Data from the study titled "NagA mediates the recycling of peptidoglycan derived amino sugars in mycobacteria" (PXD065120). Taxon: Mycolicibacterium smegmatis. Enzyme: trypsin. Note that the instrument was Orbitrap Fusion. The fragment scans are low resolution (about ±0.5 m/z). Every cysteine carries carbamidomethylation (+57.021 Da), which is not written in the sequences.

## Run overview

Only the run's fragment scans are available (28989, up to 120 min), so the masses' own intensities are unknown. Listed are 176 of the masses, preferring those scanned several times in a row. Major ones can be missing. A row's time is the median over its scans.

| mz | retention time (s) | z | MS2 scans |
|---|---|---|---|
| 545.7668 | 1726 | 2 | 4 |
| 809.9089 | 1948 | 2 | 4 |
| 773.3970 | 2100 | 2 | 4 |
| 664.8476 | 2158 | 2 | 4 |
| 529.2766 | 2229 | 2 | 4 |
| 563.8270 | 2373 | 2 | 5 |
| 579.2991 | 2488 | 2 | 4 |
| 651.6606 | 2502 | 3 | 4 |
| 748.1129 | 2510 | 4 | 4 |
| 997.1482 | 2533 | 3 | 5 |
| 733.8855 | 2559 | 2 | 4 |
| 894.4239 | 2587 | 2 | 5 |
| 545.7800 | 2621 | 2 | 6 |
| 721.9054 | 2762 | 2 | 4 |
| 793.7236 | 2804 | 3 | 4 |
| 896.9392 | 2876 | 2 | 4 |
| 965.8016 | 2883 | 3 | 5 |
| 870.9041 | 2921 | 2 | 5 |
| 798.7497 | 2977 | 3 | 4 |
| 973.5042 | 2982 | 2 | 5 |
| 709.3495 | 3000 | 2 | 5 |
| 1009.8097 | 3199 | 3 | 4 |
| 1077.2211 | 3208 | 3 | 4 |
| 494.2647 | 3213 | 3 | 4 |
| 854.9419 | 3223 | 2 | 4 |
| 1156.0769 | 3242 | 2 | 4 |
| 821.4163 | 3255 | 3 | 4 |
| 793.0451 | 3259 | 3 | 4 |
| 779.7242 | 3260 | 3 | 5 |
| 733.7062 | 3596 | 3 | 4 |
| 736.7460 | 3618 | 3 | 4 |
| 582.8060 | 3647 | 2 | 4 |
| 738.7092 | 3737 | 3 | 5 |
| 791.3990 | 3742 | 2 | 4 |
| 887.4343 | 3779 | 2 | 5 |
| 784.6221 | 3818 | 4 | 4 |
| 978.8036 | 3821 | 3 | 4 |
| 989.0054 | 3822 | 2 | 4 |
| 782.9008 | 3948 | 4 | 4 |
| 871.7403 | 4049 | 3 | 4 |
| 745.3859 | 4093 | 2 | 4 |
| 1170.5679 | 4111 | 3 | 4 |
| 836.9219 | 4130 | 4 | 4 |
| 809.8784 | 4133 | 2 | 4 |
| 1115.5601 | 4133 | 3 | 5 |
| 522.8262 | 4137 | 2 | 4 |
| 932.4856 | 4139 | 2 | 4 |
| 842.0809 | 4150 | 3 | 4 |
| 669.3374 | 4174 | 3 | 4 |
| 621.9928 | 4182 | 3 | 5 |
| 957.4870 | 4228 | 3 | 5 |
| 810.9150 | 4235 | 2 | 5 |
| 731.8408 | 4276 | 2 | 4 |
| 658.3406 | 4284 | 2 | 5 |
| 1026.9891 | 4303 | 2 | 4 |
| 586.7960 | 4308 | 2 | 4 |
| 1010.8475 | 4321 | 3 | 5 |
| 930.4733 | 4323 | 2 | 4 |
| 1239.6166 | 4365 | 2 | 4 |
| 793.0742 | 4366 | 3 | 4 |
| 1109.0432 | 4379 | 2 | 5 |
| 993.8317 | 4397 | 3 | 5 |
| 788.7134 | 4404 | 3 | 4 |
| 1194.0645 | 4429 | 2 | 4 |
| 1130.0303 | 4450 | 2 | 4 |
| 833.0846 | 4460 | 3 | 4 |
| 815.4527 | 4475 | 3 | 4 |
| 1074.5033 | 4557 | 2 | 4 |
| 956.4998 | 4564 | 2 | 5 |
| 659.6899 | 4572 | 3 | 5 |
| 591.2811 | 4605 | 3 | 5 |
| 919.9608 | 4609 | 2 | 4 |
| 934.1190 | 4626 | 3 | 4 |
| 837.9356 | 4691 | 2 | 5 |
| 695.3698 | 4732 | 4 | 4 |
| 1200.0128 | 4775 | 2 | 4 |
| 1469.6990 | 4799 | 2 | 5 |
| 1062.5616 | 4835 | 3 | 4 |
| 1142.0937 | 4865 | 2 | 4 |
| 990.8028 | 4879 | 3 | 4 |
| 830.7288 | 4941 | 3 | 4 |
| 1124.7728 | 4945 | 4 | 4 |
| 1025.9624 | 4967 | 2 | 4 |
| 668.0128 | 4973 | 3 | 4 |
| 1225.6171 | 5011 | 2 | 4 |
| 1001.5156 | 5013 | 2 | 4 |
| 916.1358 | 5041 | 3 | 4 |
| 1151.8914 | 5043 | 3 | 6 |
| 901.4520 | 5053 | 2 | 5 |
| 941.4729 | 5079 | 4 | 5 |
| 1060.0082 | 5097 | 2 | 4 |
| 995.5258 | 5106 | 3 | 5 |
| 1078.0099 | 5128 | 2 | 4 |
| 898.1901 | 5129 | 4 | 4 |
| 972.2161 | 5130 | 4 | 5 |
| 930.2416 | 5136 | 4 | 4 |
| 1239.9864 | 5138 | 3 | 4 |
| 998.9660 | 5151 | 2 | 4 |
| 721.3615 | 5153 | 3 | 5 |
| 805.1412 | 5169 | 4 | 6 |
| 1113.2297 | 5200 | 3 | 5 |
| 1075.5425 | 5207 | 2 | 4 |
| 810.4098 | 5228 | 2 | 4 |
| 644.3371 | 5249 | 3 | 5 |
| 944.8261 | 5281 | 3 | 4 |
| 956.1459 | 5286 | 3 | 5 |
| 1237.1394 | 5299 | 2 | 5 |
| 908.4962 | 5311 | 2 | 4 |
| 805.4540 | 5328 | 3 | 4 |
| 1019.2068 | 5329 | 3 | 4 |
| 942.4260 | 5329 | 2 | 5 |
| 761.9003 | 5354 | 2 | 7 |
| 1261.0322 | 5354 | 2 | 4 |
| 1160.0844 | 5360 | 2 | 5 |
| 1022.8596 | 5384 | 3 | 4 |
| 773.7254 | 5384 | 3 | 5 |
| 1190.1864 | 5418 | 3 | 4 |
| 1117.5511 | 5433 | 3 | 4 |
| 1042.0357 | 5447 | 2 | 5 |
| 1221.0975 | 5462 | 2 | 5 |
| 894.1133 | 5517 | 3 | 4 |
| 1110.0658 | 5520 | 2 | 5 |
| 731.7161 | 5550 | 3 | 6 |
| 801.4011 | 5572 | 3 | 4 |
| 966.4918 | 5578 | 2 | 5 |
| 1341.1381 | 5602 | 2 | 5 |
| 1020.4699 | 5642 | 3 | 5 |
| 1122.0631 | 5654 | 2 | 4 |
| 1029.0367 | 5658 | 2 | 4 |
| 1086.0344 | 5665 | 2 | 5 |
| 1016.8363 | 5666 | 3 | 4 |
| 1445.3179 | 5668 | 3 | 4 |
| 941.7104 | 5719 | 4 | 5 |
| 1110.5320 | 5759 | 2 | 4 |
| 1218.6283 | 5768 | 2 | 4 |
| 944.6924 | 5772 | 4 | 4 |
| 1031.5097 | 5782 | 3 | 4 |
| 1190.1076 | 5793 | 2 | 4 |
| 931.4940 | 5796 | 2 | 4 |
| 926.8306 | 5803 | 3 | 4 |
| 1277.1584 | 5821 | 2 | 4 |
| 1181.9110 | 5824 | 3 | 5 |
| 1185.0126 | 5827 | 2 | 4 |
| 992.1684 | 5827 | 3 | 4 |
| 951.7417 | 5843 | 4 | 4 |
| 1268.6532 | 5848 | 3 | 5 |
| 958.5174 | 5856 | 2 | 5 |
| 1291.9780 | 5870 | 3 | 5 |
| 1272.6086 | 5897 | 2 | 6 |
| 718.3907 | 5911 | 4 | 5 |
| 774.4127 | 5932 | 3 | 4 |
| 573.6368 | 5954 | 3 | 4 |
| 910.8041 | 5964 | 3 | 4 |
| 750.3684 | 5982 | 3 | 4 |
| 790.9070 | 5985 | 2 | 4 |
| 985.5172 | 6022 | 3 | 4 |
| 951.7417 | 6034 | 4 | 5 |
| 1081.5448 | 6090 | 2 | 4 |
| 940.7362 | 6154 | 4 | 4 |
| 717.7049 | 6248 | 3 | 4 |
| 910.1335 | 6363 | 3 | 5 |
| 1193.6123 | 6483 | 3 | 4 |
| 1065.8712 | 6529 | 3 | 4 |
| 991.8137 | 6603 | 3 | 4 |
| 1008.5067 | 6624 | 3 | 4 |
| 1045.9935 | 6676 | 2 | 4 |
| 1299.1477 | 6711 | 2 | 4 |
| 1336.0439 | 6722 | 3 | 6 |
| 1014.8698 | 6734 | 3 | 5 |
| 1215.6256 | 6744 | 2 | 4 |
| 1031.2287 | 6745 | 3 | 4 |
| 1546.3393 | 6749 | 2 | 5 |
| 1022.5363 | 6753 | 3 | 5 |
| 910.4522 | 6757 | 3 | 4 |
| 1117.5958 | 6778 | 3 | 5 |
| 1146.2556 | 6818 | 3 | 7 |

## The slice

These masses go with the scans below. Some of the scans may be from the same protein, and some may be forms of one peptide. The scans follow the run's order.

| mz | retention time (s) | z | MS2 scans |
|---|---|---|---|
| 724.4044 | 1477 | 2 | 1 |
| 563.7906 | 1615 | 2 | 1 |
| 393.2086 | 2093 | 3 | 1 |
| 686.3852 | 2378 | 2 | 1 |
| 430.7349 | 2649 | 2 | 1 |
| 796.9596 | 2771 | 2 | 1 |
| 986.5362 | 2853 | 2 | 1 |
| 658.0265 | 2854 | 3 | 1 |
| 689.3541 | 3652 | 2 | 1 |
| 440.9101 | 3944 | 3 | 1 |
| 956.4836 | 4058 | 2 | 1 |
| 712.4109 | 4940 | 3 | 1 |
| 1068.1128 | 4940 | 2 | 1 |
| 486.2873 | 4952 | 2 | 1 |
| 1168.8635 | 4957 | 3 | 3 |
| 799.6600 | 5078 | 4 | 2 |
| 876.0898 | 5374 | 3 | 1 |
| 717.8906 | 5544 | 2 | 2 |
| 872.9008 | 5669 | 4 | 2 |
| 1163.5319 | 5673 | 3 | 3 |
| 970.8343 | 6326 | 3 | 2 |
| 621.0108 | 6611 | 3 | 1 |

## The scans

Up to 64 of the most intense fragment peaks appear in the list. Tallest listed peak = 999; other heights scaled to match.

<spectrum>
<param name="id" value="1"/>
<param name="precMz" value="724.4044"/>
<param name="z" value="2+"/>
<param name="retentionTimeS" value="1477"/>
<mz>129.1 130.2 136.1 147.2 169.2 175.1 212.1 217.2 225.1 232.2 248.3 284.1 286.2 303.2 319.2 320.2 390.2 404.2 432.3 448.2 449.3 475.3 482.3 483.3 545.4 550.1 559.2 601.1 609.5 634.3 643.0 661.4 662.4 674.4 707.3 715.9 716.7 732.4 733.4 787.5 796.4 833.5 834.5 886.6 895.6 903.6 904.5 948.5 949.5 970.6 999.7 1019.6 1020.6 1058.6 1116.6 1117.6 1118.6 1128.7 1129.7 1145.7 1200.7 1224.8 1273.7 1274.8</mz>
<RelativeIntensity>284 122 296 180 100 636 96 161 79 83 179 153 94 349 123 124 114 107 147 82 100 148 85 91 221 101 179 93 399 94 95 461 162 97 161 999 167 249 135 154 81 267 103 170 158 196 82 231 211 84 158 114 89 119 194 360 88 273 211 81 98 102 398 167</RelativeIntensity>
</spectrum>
Candidates:
#1 YREIVLENQKR (confident)
Peak identities: 175.1 = y1; 225.1 = b3^2+; 303.2 = y2 or b2-NH3; 320.2 = b2; 432.3 = b3-NH3; 449.3 = b3; 545.4 = y4; 643.0 = y10^2+; 661.4 = b5; 662.4 = b5 M+1; 674.4 = y5; 787.5 = y6; 886.6 = y7; 903.6 = b7; 904.5 = b7 M+1; 999.7 = y8; 1128.7 = y9; 1129.7 = y9 M+1; 1145.7 = b9; 1273.7 = b10; 1274.8 = b10 M+1

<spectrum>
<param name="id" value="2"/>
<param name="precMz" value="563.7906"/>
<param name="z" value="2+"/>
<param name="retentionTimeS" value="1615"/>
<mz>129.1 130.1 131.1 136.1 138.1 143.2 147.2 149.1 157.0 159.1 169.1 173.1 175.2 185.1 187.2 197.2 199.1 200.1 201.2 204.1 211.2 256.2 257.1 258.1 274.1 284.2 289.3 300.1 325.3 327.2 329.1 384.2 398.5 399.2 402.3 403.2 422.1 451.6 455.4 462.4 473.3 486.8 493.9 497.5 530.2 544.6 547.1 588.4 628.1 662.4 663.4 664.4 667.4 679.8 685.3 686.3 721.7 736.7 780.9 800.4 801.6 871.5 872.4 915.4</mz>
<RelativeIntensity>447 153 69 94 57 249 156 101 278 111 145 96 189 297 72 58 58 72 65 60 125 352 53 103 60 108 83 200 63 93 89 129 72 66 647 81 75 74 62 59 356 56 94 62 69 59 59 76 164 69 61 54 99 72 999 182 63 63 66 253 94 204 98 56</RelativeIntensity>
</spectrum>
Candidates:
#1 AALADPDAPTGK (confident)
Peak identities: 129.1 = y1-H2O; 143.2 = b2; 147.2 = y1; 187.2 = y2-NH3; 204.1 = y2; 256.2 = b3; 327.2 = b4; 384.2 = y4-H2O; 402.3 = y4; 403.2 = y4 M+1; 473.3 = y5; 588.4 = y6; 667.4 = y7-H2O; 685.3 = y7; 686.3 = y7 M+1; 800.4 = y8; 801.6 = y8 M+1; 871.5 = y9; 872.4 = y9 M+1

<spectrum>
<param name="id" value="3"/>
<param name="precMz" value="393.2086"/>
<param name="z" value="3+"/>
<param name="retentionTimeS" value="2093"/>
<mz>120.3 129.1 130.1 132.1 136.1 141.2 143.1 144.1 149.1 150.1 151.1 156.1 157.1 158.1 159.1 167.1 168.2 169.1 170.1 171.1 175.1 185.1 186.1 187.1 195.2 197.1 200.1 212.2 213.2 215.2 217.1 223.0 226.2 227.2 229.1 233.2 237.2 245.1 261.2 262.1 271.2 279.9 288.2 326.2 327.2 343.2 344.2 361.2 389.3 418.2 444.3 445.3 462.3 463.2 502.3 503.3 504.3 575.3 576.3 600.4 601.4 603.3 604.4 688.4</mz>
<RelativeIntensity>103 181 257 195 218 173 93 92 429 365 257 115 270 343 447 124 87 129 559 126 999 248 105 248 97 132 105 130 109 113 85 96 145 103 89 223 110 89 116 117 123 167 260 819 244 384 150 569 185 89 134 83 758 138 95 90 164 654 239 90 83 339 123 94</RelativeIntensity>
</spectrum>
Candidates:
#1 WRPYLTGER (confident)
Peak identities: 136.1 = imm. Y; 157.1 = y1-H2O; 158.1 = y1-NH3; 159.1 = imm. W; 175.1 = y1; 288.2 = y5^2+; 326.2 = b2-NH3; 343.2 = b2; 361.2 = y3; 418.2 = y7^2+; 462.3 = y4; 463.2 = y4 M+1; 502.3 = b8^2+; 575.3 = y5; 576.3 = y5 M+1; 603.3 = b4; 604.4 = b4 M+1

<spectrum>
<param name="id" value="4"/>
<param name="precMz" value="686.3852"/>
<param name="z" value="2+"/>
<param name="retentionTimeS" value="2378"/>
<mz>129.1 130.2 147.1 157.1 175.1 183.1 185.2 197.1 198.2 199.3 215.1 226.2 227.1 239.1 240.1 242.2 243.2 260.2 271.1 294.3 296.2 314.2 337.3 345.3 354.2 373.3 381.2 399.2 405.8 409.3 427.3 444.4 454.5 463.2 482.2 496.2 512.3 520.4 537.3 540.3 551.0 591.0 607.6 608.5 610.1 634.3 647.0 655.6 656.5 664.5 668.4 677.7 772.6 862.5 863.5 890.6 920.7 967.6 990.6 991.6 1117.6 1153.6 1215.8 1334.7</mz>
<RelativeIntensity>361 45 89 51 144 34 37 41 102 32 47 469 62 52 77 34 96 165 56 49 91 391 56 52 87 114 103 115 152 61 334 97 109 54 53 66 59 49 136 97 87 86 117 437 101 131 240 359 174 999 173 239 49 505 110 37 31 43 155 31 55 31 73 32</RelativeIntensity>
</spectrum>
Candidates:
#1 GVPQKPLDGVSFK (confident)
Peak identities: 129.1 = a2; 147.1 = y1; 157.1 = b2; 226.2 = a3; 294.3 = y2; 354.2 = a4; 381.2 = y3; 463.2 = y4-NH3; 520.4 = y5-NH3; 537.3 = y5; 551.0 = y10-H2O^2+; 608.5 = y11^2+; 634.3 = y6-H2O; 677.7 = precursor-H2O^2+; 862.5 = y8; 863.5 = y8 M+1; 990.6 = y9; 991.6 = b10; 1215.8 = y11

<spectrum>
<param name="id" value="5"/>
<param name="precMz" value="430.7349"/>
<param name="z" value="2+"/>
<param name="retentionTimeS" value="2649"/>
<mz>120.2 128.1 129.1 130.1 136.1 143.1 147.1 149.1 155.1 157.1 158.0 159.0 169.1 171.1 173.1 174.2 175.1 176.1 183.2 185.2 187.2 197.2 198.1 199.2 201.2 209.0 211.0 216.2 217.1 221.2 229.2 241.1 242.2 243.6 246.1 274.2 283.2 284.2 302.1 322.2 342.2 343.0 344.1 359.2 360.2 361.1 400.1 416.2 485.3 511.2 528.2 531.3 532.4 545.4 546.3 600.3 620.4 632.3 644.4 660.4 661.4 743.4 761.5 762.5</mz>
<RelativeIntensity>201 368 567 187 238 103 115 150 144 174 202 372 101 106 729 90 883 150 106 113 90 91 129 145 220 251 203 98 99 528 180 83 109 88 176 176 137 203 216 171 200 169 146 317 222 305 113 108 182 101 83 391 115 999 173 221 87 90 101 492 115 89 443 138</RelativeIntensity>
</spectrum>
Candidates:
#1 VTDWLAR (confident)
Peak identities: 157.1 = y1-H2O; 159.0 = imm. W; 173.1 = a2; 175.1 = y1; 183.2 = b2-H2O; 201.2 = b2; 246.1 = y2; 359.2 = y3; 545.4 = y4; 546.3 = y4 M+1; 660.4 = y5; 661.4 = y5 M+1; 743.4 = y6-H2O; 761.5 = y6; 762.5 = y6 M+1

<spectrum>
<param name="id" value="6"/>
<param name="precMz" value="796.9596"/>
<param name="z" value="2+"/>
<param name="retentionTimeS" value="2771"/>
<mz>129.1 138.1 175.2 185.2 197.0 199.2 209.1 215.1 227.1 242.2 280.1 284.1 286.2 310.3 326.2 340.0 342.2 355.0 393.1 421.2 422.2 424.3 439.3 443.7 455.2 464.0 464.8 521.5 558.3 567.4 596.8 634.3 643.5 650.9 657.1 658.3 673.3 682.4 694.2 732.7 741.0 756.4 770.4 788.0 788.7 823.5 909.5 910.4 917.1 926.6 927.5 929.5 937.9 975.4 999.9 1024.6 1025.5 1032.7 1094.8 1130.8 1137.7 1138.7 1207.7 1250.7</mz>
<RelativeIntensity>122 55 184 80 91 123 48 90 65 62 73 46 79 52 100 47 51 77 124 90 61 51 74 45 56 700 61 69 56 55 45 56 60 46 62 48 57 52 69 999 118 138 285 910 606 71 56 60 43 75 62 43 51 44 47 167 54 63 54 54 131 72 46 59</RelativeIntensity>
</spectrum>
Candidates:
#1 EPVIIDRPIQTVGR (confident)
Peak identities: 175.2 = y1; 199.2 = a2; 209.1 = b2-H2O; 215.1 = y2-NH3; 227.1 = b2; 326.2 = b3; 421.2 = b4-H2O; 439.3 = b4; 464.0 = y8^2+; 521.5 = y9^2+; 673.3 = y6; 732.7 = y13^2+; 770.4 = y7; 788.0 = precursor-H2O^2+; 823.5 = b7; 909.5 = y8-NH3; 926.6 = y8; 1024.6 = y9-NH3; 1025.5 = y9-NH3 M+1; 1137.7 = y10-NH3; 1138.7 = y10-NH3 M+1; 1250.7 = y11-NH3

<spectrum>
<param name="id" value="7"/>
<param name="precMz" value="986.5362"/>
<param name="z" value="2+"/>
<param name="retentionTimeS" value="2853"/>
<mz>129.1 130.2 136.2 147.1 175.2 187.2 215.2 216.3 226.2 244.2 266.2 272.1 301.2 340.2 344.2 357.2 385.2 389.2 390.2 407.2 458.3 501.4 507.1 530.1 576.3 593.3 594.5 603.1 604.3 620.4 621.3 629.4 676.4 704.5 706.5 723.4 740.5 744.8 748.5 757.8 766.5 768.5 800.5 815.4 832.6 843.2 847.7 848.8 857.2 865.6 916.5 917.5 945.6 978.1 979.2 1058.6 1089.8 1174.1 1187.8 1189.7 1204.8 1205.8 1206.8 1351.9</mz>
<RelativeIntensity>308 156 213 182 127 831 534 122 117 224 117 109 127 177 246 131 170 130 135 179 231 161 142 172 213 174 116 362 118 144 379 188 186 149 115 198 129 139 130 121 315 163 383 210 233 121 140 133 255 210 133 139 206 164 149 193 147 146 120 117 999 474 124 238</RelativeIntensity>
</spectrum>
Candidates:
#1 TLENYFPNKVHQQLIK (confident)
Peak identities: 129.1 = y1-H2O; 136.2 = imm. Y; 147.1 = y1; 187.2 = a2; 215.2 = b2; 344.2 = b3; 458.3 = b4; 501.4 = y4; 593.3 = a5; 603.1 = y10^2+; 621.3 = b5; 629.4 = y5; 676.4 = y11^2+; 748.5 = y6-H2O; 766.5 = y6; 768.5 = b6; 800.5 = b13^2+; 865.6 = y7; 1187.8 = y10-NH3; 1189.7 = b10-NH3; 1204.8 = y10; 1205.8 = y10 M+1; 1351.9 = y11

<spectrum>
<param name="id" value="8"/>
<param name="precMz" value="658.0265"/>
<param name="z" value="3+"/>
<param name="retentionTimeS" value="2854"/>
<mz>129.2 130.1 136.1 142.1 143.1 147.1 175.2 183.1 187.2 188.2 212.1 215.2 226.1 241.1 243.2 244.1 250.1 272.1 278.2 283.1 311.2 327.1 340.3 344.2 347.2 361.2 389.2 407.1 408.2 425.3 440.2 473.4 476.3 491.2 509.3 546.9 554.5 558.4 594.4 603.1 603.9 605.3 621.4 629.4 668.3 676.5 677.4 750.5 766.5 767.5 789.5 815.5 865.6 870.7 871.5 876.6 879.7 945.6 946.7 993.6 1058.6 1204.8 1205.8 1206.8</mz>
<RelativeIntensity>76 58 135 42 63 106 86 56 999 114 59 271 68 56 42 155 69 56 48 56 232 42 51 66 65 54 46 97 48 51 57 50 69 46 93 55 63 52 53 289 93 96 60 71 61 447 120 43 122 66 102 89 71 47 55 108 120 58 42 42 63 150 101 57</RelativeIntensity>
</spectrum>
Same neutral mass as scan 7, at another charge and at about the same time. The peaks in common include that scan's b3, b5, y1, y5, y6, y10, y10^2+ and y11^2+.
Candidates:
#1 TLENYFPNKVHQQLIK (confident)
Peak identities: 129.2 = y1-H2O; 136.1 = imm. Y; 147.1 = y1; 187.2 = a2; 215.2 = b2; 243.2 = y2-NH3; 311.2 = b5^2+; 344.2 = b3; 440.2 = b4-H2O; 603.1 = y10^2+; 621.4 = b5; 629.4 = y5; 676.5 = y11^2+; 766.5 = y6; 767.5 = y6 M+1; 879.7 = y14^2+; 993.6 = y8; 1204.8 = y10; 1205.8 = y10 M+1

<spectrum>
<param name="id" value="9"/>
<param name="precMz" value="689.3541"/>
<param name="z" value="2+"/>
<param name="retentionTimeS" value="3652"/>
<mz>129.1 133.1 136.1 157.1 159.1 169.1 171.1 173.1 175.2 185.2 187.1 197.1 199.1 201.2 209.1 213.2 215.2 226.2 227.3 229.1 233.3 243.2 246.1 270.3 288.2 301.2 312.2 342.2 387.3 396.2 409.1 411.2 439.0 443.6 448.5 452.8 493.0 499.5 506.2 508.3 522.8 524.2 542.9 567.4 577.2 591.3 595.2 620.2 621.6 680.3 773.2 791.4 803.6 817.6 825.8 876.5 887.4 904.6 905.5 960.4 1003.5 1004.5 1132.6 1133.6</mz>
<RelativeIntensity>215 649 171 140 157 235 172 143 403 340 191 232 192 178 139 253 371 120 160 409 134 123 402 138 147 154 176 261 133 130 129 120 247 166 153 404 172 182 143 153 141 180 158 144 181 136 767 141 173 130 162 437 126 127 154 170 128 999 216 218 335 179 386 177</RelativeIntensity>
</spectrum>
Candidates:
#1 SPSDHAPVLVELN (confident)
Peak identities: 133.1 = y1; 157.1 = a2; 185.2 = b2; 229.1 = y2-NH3 or y4-NH3^2+; 246.1 = y2; 452.8 = b9^2+; 506.2 = b5-H2O; 524.2 = b5; 577.2 = b6-H2O; 595.2 = b6; 680.3 = precursor-H2O^2+; 791.4 = b8; 876.5 = a9; 904.6 = b9; 905.5 = b9 M+1; 1003.5 = b10; 1004.5 = b10 M+1; 1132.6 = b11; 1133.6 = b11 M+1

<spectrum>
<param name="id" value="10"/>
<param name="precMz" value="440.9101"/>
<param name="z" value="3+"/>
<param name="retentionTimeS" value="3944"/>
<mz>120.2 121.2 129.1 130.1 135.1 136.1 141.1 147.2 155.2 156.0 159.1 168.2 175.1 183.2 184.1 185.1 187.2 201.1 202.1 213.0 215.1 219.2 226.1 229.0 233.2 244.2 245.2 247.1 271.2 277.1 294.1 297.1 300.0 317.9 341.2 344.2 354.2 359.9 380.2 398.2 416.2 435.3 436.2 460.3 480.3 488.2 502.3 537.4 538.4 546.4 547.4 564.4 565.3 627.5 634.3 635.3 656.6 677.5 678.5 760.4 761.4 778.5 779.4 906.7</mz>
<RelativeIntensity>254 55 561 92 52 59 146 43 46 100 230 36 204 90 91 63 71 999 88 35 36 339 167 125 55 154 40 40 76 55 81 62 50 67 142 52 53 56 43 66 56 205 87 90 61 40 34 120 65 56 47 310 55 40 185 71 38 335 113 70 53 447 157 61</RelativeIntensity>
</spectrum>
Candidates:
#1 DLADKTIEFIR (confident)
Peak identities: 120.2 = imm. F; 175.1 = y1; 201.1 = a2; 229.0 = b2; 271.2 = y2-NH3; 341.2 = y8^3+; 435.3 = y3; 546.4 = y4-H2O; 564.4 = y4; 565.3 = y4 M+1; 677.5 = y5; 678.5 = y5 M+1; 778.5 = y6; 779.4 = y6 M+1; 906.7 = y7

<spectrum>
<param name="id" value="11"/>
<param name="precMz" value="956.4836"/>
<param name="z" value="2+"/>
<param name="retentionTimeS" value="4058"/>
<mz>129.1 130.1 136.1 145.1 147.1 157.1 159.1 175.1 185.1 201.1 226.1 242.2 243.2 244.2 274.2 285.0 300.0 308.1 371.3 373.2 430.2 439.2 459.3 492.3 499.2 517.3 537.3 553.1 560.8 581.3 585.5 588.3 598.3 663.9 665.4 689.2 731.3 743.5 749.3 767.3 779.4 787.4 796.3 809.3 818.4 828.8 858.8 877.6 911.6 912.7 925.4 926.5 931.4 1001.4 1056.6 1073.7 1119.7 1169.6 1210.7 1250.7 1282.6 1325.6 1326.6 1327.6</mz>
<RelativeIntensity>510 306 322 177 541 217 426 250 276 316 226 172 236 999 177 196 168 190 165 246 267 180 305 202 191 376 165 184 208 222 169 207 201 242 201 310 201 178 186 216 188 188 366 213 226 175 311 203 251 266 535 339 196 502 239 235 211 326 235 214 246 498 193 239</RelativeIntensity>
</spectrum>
Candidates:
#1 YASHEGGIADPAIISWPK (confident)
Peak identities: 129.1 = y1-H2O; 147.1 = y1; 159.1 = imm. W; 226.1 = y2-H2O; 244.2 = y2; 430.2 = y3; 459.3 = b4; 499.2 = y4-H2O; 517.3 = y4; 585.5 = b12^2+; 588.3 = b5; 743.5 = y6; 787.4 = a8; 796.3 = y15^2+; 911.6 = y8; 1001.4 = b10; 1169.6 = b12; 1210.7 = y11; 1250.7 = y12-NH3; 1282.6 = b13

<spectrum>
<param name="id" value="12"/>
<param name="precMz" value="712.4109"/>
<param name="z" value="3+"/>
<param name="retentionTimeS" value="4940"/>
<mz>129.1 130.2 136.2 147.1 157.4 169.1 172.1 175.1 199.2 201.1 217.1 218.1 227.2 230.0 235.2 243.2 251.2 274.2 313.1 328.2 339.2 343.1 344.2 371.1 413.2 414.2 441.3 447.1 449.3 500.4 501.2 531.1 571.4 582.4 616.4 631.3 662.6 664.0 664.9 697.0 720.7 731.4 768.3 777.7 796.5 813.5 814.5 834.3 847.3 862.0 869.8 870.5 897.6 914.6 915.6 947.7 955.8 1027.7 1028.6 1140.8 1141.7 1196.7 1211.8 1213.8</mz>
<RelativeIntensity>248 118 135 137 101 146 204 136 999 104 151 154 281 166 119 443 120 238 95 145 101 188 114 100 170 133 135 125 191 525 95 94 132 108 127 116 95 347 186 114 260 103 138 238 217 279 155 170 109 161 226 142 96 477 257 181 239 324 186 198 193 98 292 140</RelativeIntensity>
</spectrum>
Candidates:
#1 LINGAINDLALITGQKPEVR (confident)
Peak identities: 175.1 = y1; 199.2 = a2; 227.2 = b2; 274.2 = y2; 441.3 = a5; 500.4 = y4; 501.2 = y4 M+1; 582.4 = b6; 720.7 = y13^2+; 777.7 = y14^2+; 796.5 = y7-NH3; 813.5 = y7; 814.5 = y7 M+1; 834.3 = y15^2+; 869.8 = y16^2+; 914.6 = y8; 915.6 = y8 M+1; 1027.7 = y9; 1028.6 = y9 M+1; 1140.8 = y10; 1211.8 = y11

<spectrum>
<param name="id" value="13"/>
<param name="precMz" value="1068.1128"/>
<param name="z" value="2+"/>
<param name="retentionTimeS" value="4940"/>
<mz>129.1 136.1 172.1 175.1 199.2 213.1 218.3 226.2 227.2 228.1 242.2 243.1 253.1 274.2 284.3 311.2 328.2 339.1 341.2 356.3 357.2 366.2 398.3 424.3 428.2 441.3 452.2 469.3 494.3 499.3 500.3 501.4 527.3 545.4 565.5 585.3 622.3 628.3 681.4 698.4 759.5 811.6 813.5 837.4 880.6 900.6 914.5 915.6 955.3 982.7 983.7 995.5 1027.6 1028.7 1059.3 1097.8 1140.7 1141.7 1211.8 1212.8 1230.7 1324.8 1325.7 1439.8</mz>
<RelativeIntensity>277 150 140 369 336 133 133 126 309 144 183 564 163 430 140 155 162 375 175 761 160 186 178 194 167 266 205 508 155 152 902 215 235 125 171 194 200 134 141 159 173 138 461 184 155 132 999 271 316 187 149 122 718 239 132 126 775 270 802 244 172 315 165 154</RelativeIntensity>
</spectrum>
The same neutral mass as scan 12, in a different charge state and at about the same time. Recurring here: scan 12's y1, y2, y4, y7, y8, y9, y10 and y11.
Candidates:
#1 LINGAINDLALITGQKPEVR (confident)
Peak identities: 175.1 = y1; 199.2 = a2; 227.2 = b2; 274.2 = y2; 341.2 = b3; 398.3 = b4; 441.3 = a5; 452.2 = b5-NH3; 469.3 = b5; 500.3 = y4; 501.4 = y4 M+1; 628.3 = y5; 811.6 = b8; 813.5 = y7; 914.5 = y8; 915.6 = y8 M+1; 955.3 = y18^2+; 995.5 = b10; 1027.6 = y9; 1028.7 = y9 M+1; 1059.3 = precursor-H2O^2+; 1140.7 = y10; 1141.7 = y10 M+1; 1211.8 = y11; 1212.8 = y11 M+1; 1324.8 = y12; 1325.7 = y12 M+1; 1439.8 = y13

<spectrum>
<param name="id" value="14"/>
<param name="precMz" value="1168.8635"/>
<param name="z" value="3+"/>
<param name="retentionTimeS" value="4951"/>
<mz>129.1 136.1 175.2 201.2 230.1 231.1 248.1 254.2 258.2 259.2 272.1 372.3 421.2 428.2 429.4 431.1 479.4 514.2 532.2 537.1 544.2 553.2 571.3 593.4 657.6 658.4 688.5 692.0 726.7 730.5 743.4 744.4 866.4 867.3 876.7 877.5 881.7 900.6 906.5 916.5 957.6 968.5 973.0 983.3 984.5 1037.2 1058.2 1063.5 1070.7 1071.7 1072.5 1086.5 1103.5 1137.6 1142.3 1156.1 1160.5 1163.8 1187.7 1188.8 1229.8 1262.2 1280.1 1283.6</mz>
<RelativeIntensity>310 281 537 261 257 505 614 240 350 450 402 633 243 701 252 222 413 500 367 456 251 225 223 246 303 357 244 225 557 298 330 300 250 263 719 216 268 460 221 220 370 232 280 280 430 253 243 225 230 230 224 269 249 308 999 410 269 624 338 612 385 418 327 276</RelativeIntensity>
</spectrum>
Candidates:
#1 QFDGTGNYTFGLNEQSM(ox)FHEIDVDSIDRPR (probable)
Peak identities: 136.1 = imm. Y; 175.2 = y1; 248.1 = a2; 254.2 = y2-H2O; 258.2 = b2-H2O; 272.1 = y2; 372.3 = y6^2+; 428.2 = y3; 429.4 = y3 M+1; 431.1 = b4-NH3; 479.4 = y8^2+; 537.1 = y9^2+; 593.4 = y10^2+; 726.7 = y12^2+; 743.4 = y6; 866.4 = b8-NH3; 957.6 = y8; 984.5 = b9; 1103.5 = a10; 1160.5 = b20^2+ or a11; 1187.7 = y20^2+; 1283.6 = b12-H2O

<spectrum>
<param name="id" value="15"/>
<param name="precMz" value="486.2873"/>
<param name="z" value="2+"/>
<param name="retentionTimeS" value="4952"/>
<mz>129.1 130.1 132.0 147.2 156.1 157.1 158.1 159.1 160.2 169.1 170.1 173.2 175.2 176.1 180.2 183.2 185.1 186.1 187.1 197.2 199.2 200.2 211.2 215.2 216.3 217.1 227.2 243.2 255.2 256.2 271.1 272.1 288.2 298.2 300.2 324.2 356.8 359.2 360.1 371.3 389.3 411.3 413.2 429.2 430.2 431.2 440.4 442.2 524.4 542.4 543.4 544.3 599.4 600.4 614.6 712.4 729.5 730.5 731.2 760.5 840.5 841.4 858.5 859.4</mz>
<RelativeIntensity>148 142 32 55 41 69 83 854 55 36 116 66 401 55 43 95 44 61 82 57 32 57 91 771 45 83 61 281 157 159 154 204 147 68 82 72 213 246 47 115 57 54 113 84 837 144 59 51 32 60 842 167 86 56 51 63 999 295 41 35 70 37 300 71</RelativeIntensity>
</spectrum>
Candidates:
#1 LEWLAALR (confident)
Peak identities: 157.1 = y1-H2O; 158.1 = y1-NH3; 159.1 = imm. W; 175.2 = y1; 215.2 = a2; 243.2 = b2; 271.1 = y2-NH3; 272.1 = y5^2+; 288.2 = y2; 359.2 = y3; 360.1 = y3 M+1; 411.3 = b3-H2O; 413.2 = y4-NH3; 429.2 = b3; 430.2 = y4; 431.2 = y4 M+1; 524.4 = b4-H2O; 542.4 = b4; 543.4 = y5; 544.3 = y5 M+1; 712.4 = y6-NH3; 729.5 = y6; 730.5 = y6 M+1; 840.5 = y7-H2O; 858.5 = y7; 859.4 = y7 M+1

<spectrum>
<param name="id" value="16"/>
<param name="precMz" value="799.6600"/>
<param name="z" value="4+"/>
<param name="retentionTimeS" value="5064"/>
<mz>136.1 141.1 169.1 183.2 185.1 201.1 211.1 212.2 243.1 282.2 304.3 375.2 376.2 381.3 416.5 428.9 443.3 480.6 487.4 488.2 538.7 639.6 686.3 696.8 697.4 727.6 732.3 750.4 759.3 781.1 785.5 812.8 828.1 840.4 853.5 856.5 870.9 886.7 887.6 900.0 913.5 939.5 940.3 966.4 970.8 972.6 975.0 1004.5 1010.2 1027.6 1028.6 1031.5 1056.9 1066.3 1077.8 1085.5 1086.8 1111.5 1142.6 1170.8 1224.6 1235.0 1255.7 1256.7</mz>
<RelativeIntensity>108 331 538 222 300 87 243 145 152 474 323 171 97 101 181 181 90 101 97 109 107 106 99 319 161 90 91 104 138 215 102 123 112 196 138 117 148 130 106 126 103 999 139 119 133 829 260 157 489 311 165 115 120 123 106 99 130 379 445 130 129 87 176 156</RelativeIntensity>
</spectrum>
Candidates:
#1 APLVTVDRVDQFDIYAHLDGGGPSGQAGALR (confident)
Peak identities: 136.1 = imm. Y; 141.1 = a2; 169.1 = b2; 282.2 = b3; 381.3 = b4; 428.9 = y9^2+; 487.4 = y5; 696.8 = y15^2+; 732.3 = y16^2+; 759.3 = y8; 781.1 = b22^3+; 785.5 = b14^2+; 856.5 = y9; 913.5 = y10; 939.5 = y27^3+; 972.6 = y28^3+; 1010.2 = y29^3+; 1027.6 = y12; 1028.6 = y12 M+1; 1142.6 = y13; 1170.8 = b22^2+; 1255.7 = y14; 1256.7 = y14 M+1

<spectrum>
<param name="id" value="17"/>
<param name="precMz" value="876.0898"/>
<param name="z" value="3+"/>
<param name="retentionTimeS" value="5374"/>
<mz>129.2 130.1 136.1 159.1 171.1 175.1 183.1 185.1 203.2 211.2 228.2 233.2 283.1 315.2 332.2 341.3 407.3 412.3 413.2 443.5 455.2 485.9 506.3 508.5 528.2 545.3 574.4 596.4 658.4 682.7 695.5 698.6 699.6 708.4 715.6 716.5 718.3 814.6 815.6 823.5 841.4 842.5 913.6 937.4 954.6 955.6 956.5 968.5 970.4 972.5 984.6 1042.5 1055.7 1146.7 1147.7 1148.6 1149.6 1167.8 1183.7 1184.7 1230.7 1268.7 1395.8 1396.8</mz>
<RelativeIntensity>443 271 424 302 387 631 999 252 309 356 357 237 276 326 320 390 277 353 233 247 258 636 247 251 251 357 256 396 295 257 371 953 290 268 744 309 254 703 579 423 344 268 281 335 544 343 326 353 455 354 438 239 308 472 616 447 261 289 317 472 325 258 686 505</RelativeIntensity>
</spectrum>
Candidates:
#1 LGGPQTYNHYPIGWAMAFNTPYK (probable)
Peak identities: 129.2 = y1-H2O; 136.1 = imm. Y; 159.1 = imm. W; 171.1 = b2; 228.2 = b3; 407.3 = y3; 508.5 = y4; 968.5 = b9; 1042.5 = y9

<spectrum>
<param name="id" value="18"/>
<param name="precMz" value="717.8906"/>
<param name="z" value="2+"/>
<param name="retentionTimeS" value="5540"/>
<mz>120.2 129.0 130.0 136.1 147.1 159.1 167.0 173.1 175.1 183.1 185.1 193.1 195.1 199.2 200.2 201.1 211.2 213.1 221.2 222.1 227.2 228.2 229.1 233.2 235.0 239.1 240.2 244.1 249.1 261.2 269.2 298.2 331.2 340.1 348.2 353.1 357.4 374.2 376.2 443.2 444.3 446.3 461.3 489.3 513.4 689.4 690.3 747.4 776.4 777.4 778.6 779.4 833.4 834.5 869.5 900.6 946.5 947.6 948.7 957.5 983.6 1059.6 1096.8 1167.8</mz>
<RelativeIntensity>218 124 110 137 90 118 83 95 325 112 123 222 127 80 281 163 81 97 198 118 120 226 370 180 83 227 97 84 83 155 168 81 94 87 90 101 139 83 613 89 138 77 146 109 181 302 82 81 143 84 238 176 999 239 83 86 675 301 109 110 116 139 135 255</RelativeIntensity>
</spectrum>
Candidates:
#1 IDFILGSPAFAQR (confident)
Peak identities: 120.2 = imm. F; 175.1 = y1; 211.2 = b2-H2O; 229.1 = b2; 348.2 = a3; 374.2 = y3; 376.2 = b3; 461.3 = a4; 489.3 = b4; 689.4 = y6; 690.3 = y6 M+1; 776.4 = y7; 777.4 = y7 M+1; 833.4 = y8; 834.5 = y8 M+1; 946.5 = y9; 947.6 = y9 M+1; 1059.6 = y10

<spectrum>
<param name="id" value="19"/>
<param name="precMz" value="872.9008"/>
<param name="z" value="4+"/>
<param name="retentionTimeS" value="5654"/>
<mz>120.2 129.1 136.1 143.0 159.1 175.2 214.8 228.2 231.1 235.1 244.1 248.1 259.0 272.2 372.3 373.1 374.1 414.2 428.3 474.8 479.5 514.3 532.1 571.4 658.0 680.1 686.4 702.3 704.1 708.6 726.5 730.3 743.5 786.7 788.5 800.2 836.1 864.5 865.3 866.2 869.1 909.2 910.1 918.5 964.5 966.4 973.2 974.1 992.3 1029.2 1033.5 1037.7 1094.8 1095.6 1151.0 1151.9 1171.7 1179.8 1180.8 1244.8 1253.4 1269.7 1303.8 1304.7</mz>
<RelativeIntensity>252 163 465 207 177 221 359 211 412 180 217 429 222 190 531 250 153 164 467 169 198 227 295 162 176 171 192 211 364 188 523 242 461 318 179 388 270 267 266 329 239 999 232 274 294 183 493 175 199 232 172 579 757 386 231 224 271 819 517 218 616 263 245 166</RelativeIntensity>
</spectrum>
Relative to scan 14, the neutral mass is about 15.99 Da lighter. Shared peaks include that scan's y1, y2, y3, y6, y6^2+ and y8^2+. Shifted by that mass, divided by the ion's charge: scan 14's y20^2+ to 1179.8.
Candidates:
#1 QFDGTGNYTFGLNEQSMFHEIDVDSIDRPR (confident)
Peak identities: 120.2 = imm. F; 136.1 = imm. Y; 175.2 = y1; 214.8 = y3^2+; 248.1 = a2; 259.0 = b2-NH3; 272.2 = y2; 372.3 = y6^2+; 428.3 = y3; 479.5 = y8^2+; 532.1 = b5-NH3; 658.0 = y11^2+; 702.3 = b7-H2O; 726.5 = y12^2+ or y6-NH3; 730.3 = y18^3+; 743.5 = y6; 786.7 = y20^3+; 800.2 = y13^2+; 836.1 = y21^3+; 909.2 = y15^2+; 966.4 = b9-H2O; 973.2 = y16^2+; 1037.7 = y17^2+; 1094.8 = y18^2+; 1151.0 = y19^2+; 1179.8 = y20^2+; 1253.4 = y21^2+; 1303.8 = y22^2+

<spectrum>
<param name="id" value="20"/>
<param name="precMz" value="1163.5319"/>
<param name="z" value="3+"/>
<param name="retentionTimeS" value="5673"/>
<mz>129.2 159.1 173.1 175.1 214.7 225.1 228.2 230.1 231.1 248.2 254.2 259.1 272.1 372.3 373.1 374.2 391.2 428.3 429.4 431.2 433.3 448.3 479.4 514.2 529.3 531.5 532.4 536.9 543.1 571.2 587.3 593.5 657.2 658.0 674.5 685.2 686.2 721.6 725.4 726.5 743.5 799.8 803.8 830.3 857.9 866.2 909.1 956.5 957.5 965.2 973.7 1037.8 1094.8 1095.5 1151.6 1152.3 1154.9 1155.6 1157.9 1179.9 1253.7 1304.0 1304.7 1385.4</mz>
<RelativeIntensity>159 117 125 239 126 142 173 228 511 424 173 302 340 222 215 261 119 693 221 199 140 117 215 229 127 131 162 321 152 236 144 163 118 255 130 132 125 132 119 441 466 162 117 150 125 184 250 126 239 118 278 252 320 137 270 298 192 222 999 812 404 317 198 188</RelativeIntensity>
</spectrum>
Same neutral mass as scan 19, at another charge and at about the same time. Shared peaks include scan 19's y6^2+, y8^2+, y11^2+, y15^2+, y17^2+, y18^2+, y20^2+ and y22^2+.
Candidates:
#1 QFDGTGNYTFGLNEQSMFHEIDVDSIDRPR (confident)
Peak identities: 175.1 = y1; 214.7 = y3^2+; 248.2 = a2; 254.2 = y2-H2O; 259.1 = b2-NH3; 272.1 = y2; 372.3 = y6^2+; 374.2 = b3-NH3; 391.2 = b3; 428.3 = y3; 429.4 = y3 M+1; 431.2 = b4-NH3; 448.3 = b4; 479.4 = y8^2+; 536.9 = y9^2+; 593.5 = y10^2+; 658.0 = y11^2+; 725.4 = y6-H2O; 726.5 = y12^2+; 743.5 = y6; 909.1 = y15^2+; 957.5 = y8; 1037.8 = y17^2+; 1094.8 = y18^2+; 1157.9 = precursor-H2O^3+; 1179.9 = y20^2+; 1304.0 = y22^2+; 1385.4 = y23^2+

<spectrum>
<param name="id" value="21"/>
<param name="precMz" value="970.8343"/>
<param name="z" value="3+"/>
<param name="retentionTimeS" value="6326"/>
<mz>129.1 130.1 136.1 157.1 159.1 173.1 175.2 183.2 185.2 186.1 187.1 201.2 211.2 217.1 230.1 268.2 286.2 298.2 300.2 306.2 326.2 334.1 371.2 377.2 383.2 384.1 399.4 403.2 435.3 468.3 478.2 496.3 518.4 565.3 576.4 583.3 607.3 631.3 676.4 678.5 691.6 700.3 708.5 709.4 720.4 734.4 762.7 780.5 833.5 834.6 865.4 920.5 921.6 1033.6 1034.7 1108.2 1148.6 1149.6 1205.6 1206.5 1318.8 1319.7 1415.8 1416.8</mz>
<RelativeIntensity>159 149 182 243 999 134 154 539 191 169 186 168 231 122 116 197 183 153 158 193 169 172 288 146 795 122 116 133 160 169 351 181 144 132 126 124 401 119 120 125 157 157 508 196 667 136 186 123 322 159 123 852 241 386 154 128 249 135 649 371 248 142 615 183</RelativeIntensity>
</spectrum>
Candidates:
#1 ALWFSEADKYNGLPLGDLSILETTTR (confident)
Peak identities: 136.1 = imm. Y; 157.1 = y1-H2O or a2; 159.1 = imm. W; 175.2 = y1; 185.2 = b2; 371.2 = b3; 377.2 = y3; 478.2 = y4; 518.4 = b4; 607.3 = y5; 708.5 = y13^2+; 720.4 = y6; 734.4 = b6; 833.5 = y7; 834.6 = y7 M+1; 920.5 = y8; 921.6 = y8 M+1; 1033.6 = y9; 1034.7 = y9 M+1; 1148.6 = y10; 1149.6 = y10 M+1; 1205.6 = y11; 1206.5 = y11 M+1; 1318.8 = y12; 1319.7 = y12 M+1; 1415.8 = y13; 1416.8 = y13 M+1

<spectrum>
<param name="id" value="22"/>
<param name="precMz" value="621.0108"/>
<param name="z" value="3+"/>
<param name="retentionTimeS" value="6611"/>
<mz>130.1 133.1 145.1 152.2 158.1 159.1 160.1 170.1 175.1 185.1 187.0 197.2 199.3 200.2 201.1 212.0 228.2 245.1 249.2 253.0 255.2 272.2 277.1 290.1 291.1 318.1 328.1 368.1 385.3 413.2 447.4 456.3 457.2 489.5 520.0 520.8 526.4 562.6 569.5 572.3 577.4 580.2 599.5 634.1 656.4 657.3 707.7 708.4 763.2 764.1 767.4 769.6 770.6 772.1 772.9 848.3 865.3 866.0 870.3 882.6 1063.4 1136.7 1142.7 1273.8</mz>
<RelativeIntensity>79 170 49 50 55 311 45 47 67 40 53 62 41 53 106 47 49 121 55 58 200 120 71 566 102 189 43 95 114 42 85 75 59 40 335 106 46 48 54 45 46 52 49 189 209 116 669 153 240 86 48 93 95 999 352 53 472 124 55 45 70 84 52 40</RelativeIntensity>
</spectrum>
Candidates:
#1 MWEFLDRLISIALPR picked at isotope +1 (confident)
Peak identities: 158.1 = y1-NH3; 159.1 = imm. W; 175.1 = y1; 255.2 = y2-NH3; 272.2 = y2; 290.1 = a2; 318.1 = b2; 385.3 = y3; 456.3 = y4; 520.0 = y9^2+; 569.5 = y5; 634.1 = y11^2+; 656.4 = y6; 657.3 = y6 M+1; 707.7 = y12^2+; 763.2 = y13-H2O^2+; 769.6 = y7; 772.1 = y13^2+; 865.3 = y14^2+; 882.6 = y8; 1136.7 = y10-NH3

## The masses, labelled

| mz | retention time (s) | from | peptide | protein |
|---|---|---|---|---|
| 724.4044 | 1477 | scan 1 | YREIVLENQKR | atsA |
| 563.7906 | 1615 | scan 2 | AALADPDAPTGK | atsA |
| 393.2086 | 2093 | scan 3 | WRPYLTGER | atsA |
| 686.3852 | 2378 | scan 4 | GVPQKPLDGVSFK | atsA |
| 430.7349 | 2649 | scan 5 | VTDWLAR | xthA |
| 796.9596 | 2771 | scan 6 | EPVIIDRPIQTVGR | rpsI |
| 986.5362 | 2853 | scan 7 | TLENYFPNKVHQQLIK | rpsI |
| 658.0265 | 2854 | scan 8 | TLENYFPNKVHQQLIK | rpsI |
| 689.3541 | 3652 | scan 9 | SPSDHAPVLVELN | xthA |
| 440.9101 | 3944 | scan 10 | DLADKTIEFIR | atsA |
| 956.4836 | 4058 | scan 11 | YASHEGGIADPAIISWPK | atsA |
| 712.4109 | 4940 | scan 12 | LINGAINDLALITGQKPEVR | rplE |
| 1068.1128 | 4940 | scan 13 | LINGAINDLALITGQKPEVR | rplE |
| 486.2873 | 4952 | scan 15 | LEWLAALR | xthA |
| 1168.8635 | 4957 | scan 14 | QFDGTGNYTFGLNEQSM(ox)FHEIDVDSIDRPR | rplE |
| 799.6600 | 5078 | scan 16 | APLVTVDRVDQFDIYAHLDGGGPSGQAGALR | rpsI |
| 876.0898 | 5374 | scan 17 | LGGPQTYNHYPIGWAMAFNTPYK | atsA |
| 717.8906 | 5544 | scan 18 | IDFILGSPAFAQR | xthA |
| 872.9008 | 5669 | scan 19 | QFDGTGNYTFGLNEQSMFHEIDVDSIDRPR | rplE |
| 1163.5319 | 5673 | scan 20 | QFDGTGNYTFGLNEQSMFHEIDVDSIDRPR | rplE |
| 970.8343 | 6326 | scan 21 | ALWFSEADKYNGLPLGDLSILETTTR | atsA |
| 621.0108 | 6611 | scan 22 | MWEFLDRLISIALPR picked at isotope +1 | rplE |

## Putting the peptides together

- Scans 1, 2, 3, 4, 10, 11, 17 and 21: 8 peptides of Arylsulfatase AtsA (atsA, I7G5N7). These scans cover residues 204-214, 259-269, 393-415, 420-437, 473-497 and 564-598 of its 786 residues.
- Scans 5, 9, 15 and 18: 4 peptides of Exodeoxyribonuclease III protein XthA (xthA, I7F6R7). These scans cover residues 18-24, 124-131, 221-233 and 248-260 of its 260 residues.
- Scans 6, 7, 8 and 16: 3 peptides of Small ribosomal subunit protein uS9 (rpsI, A0QSP9). These scans cover residues 18-31 and 54-100 of its 150 residues.
- Scans 12, 13, 14, 19, 20 and 22: 3 peptides of Large ribosomal subunit protein uL5 (rplE, A0QSG1). These scans cover residues 56-75, 103-117 and 128-157 of its 187 residues.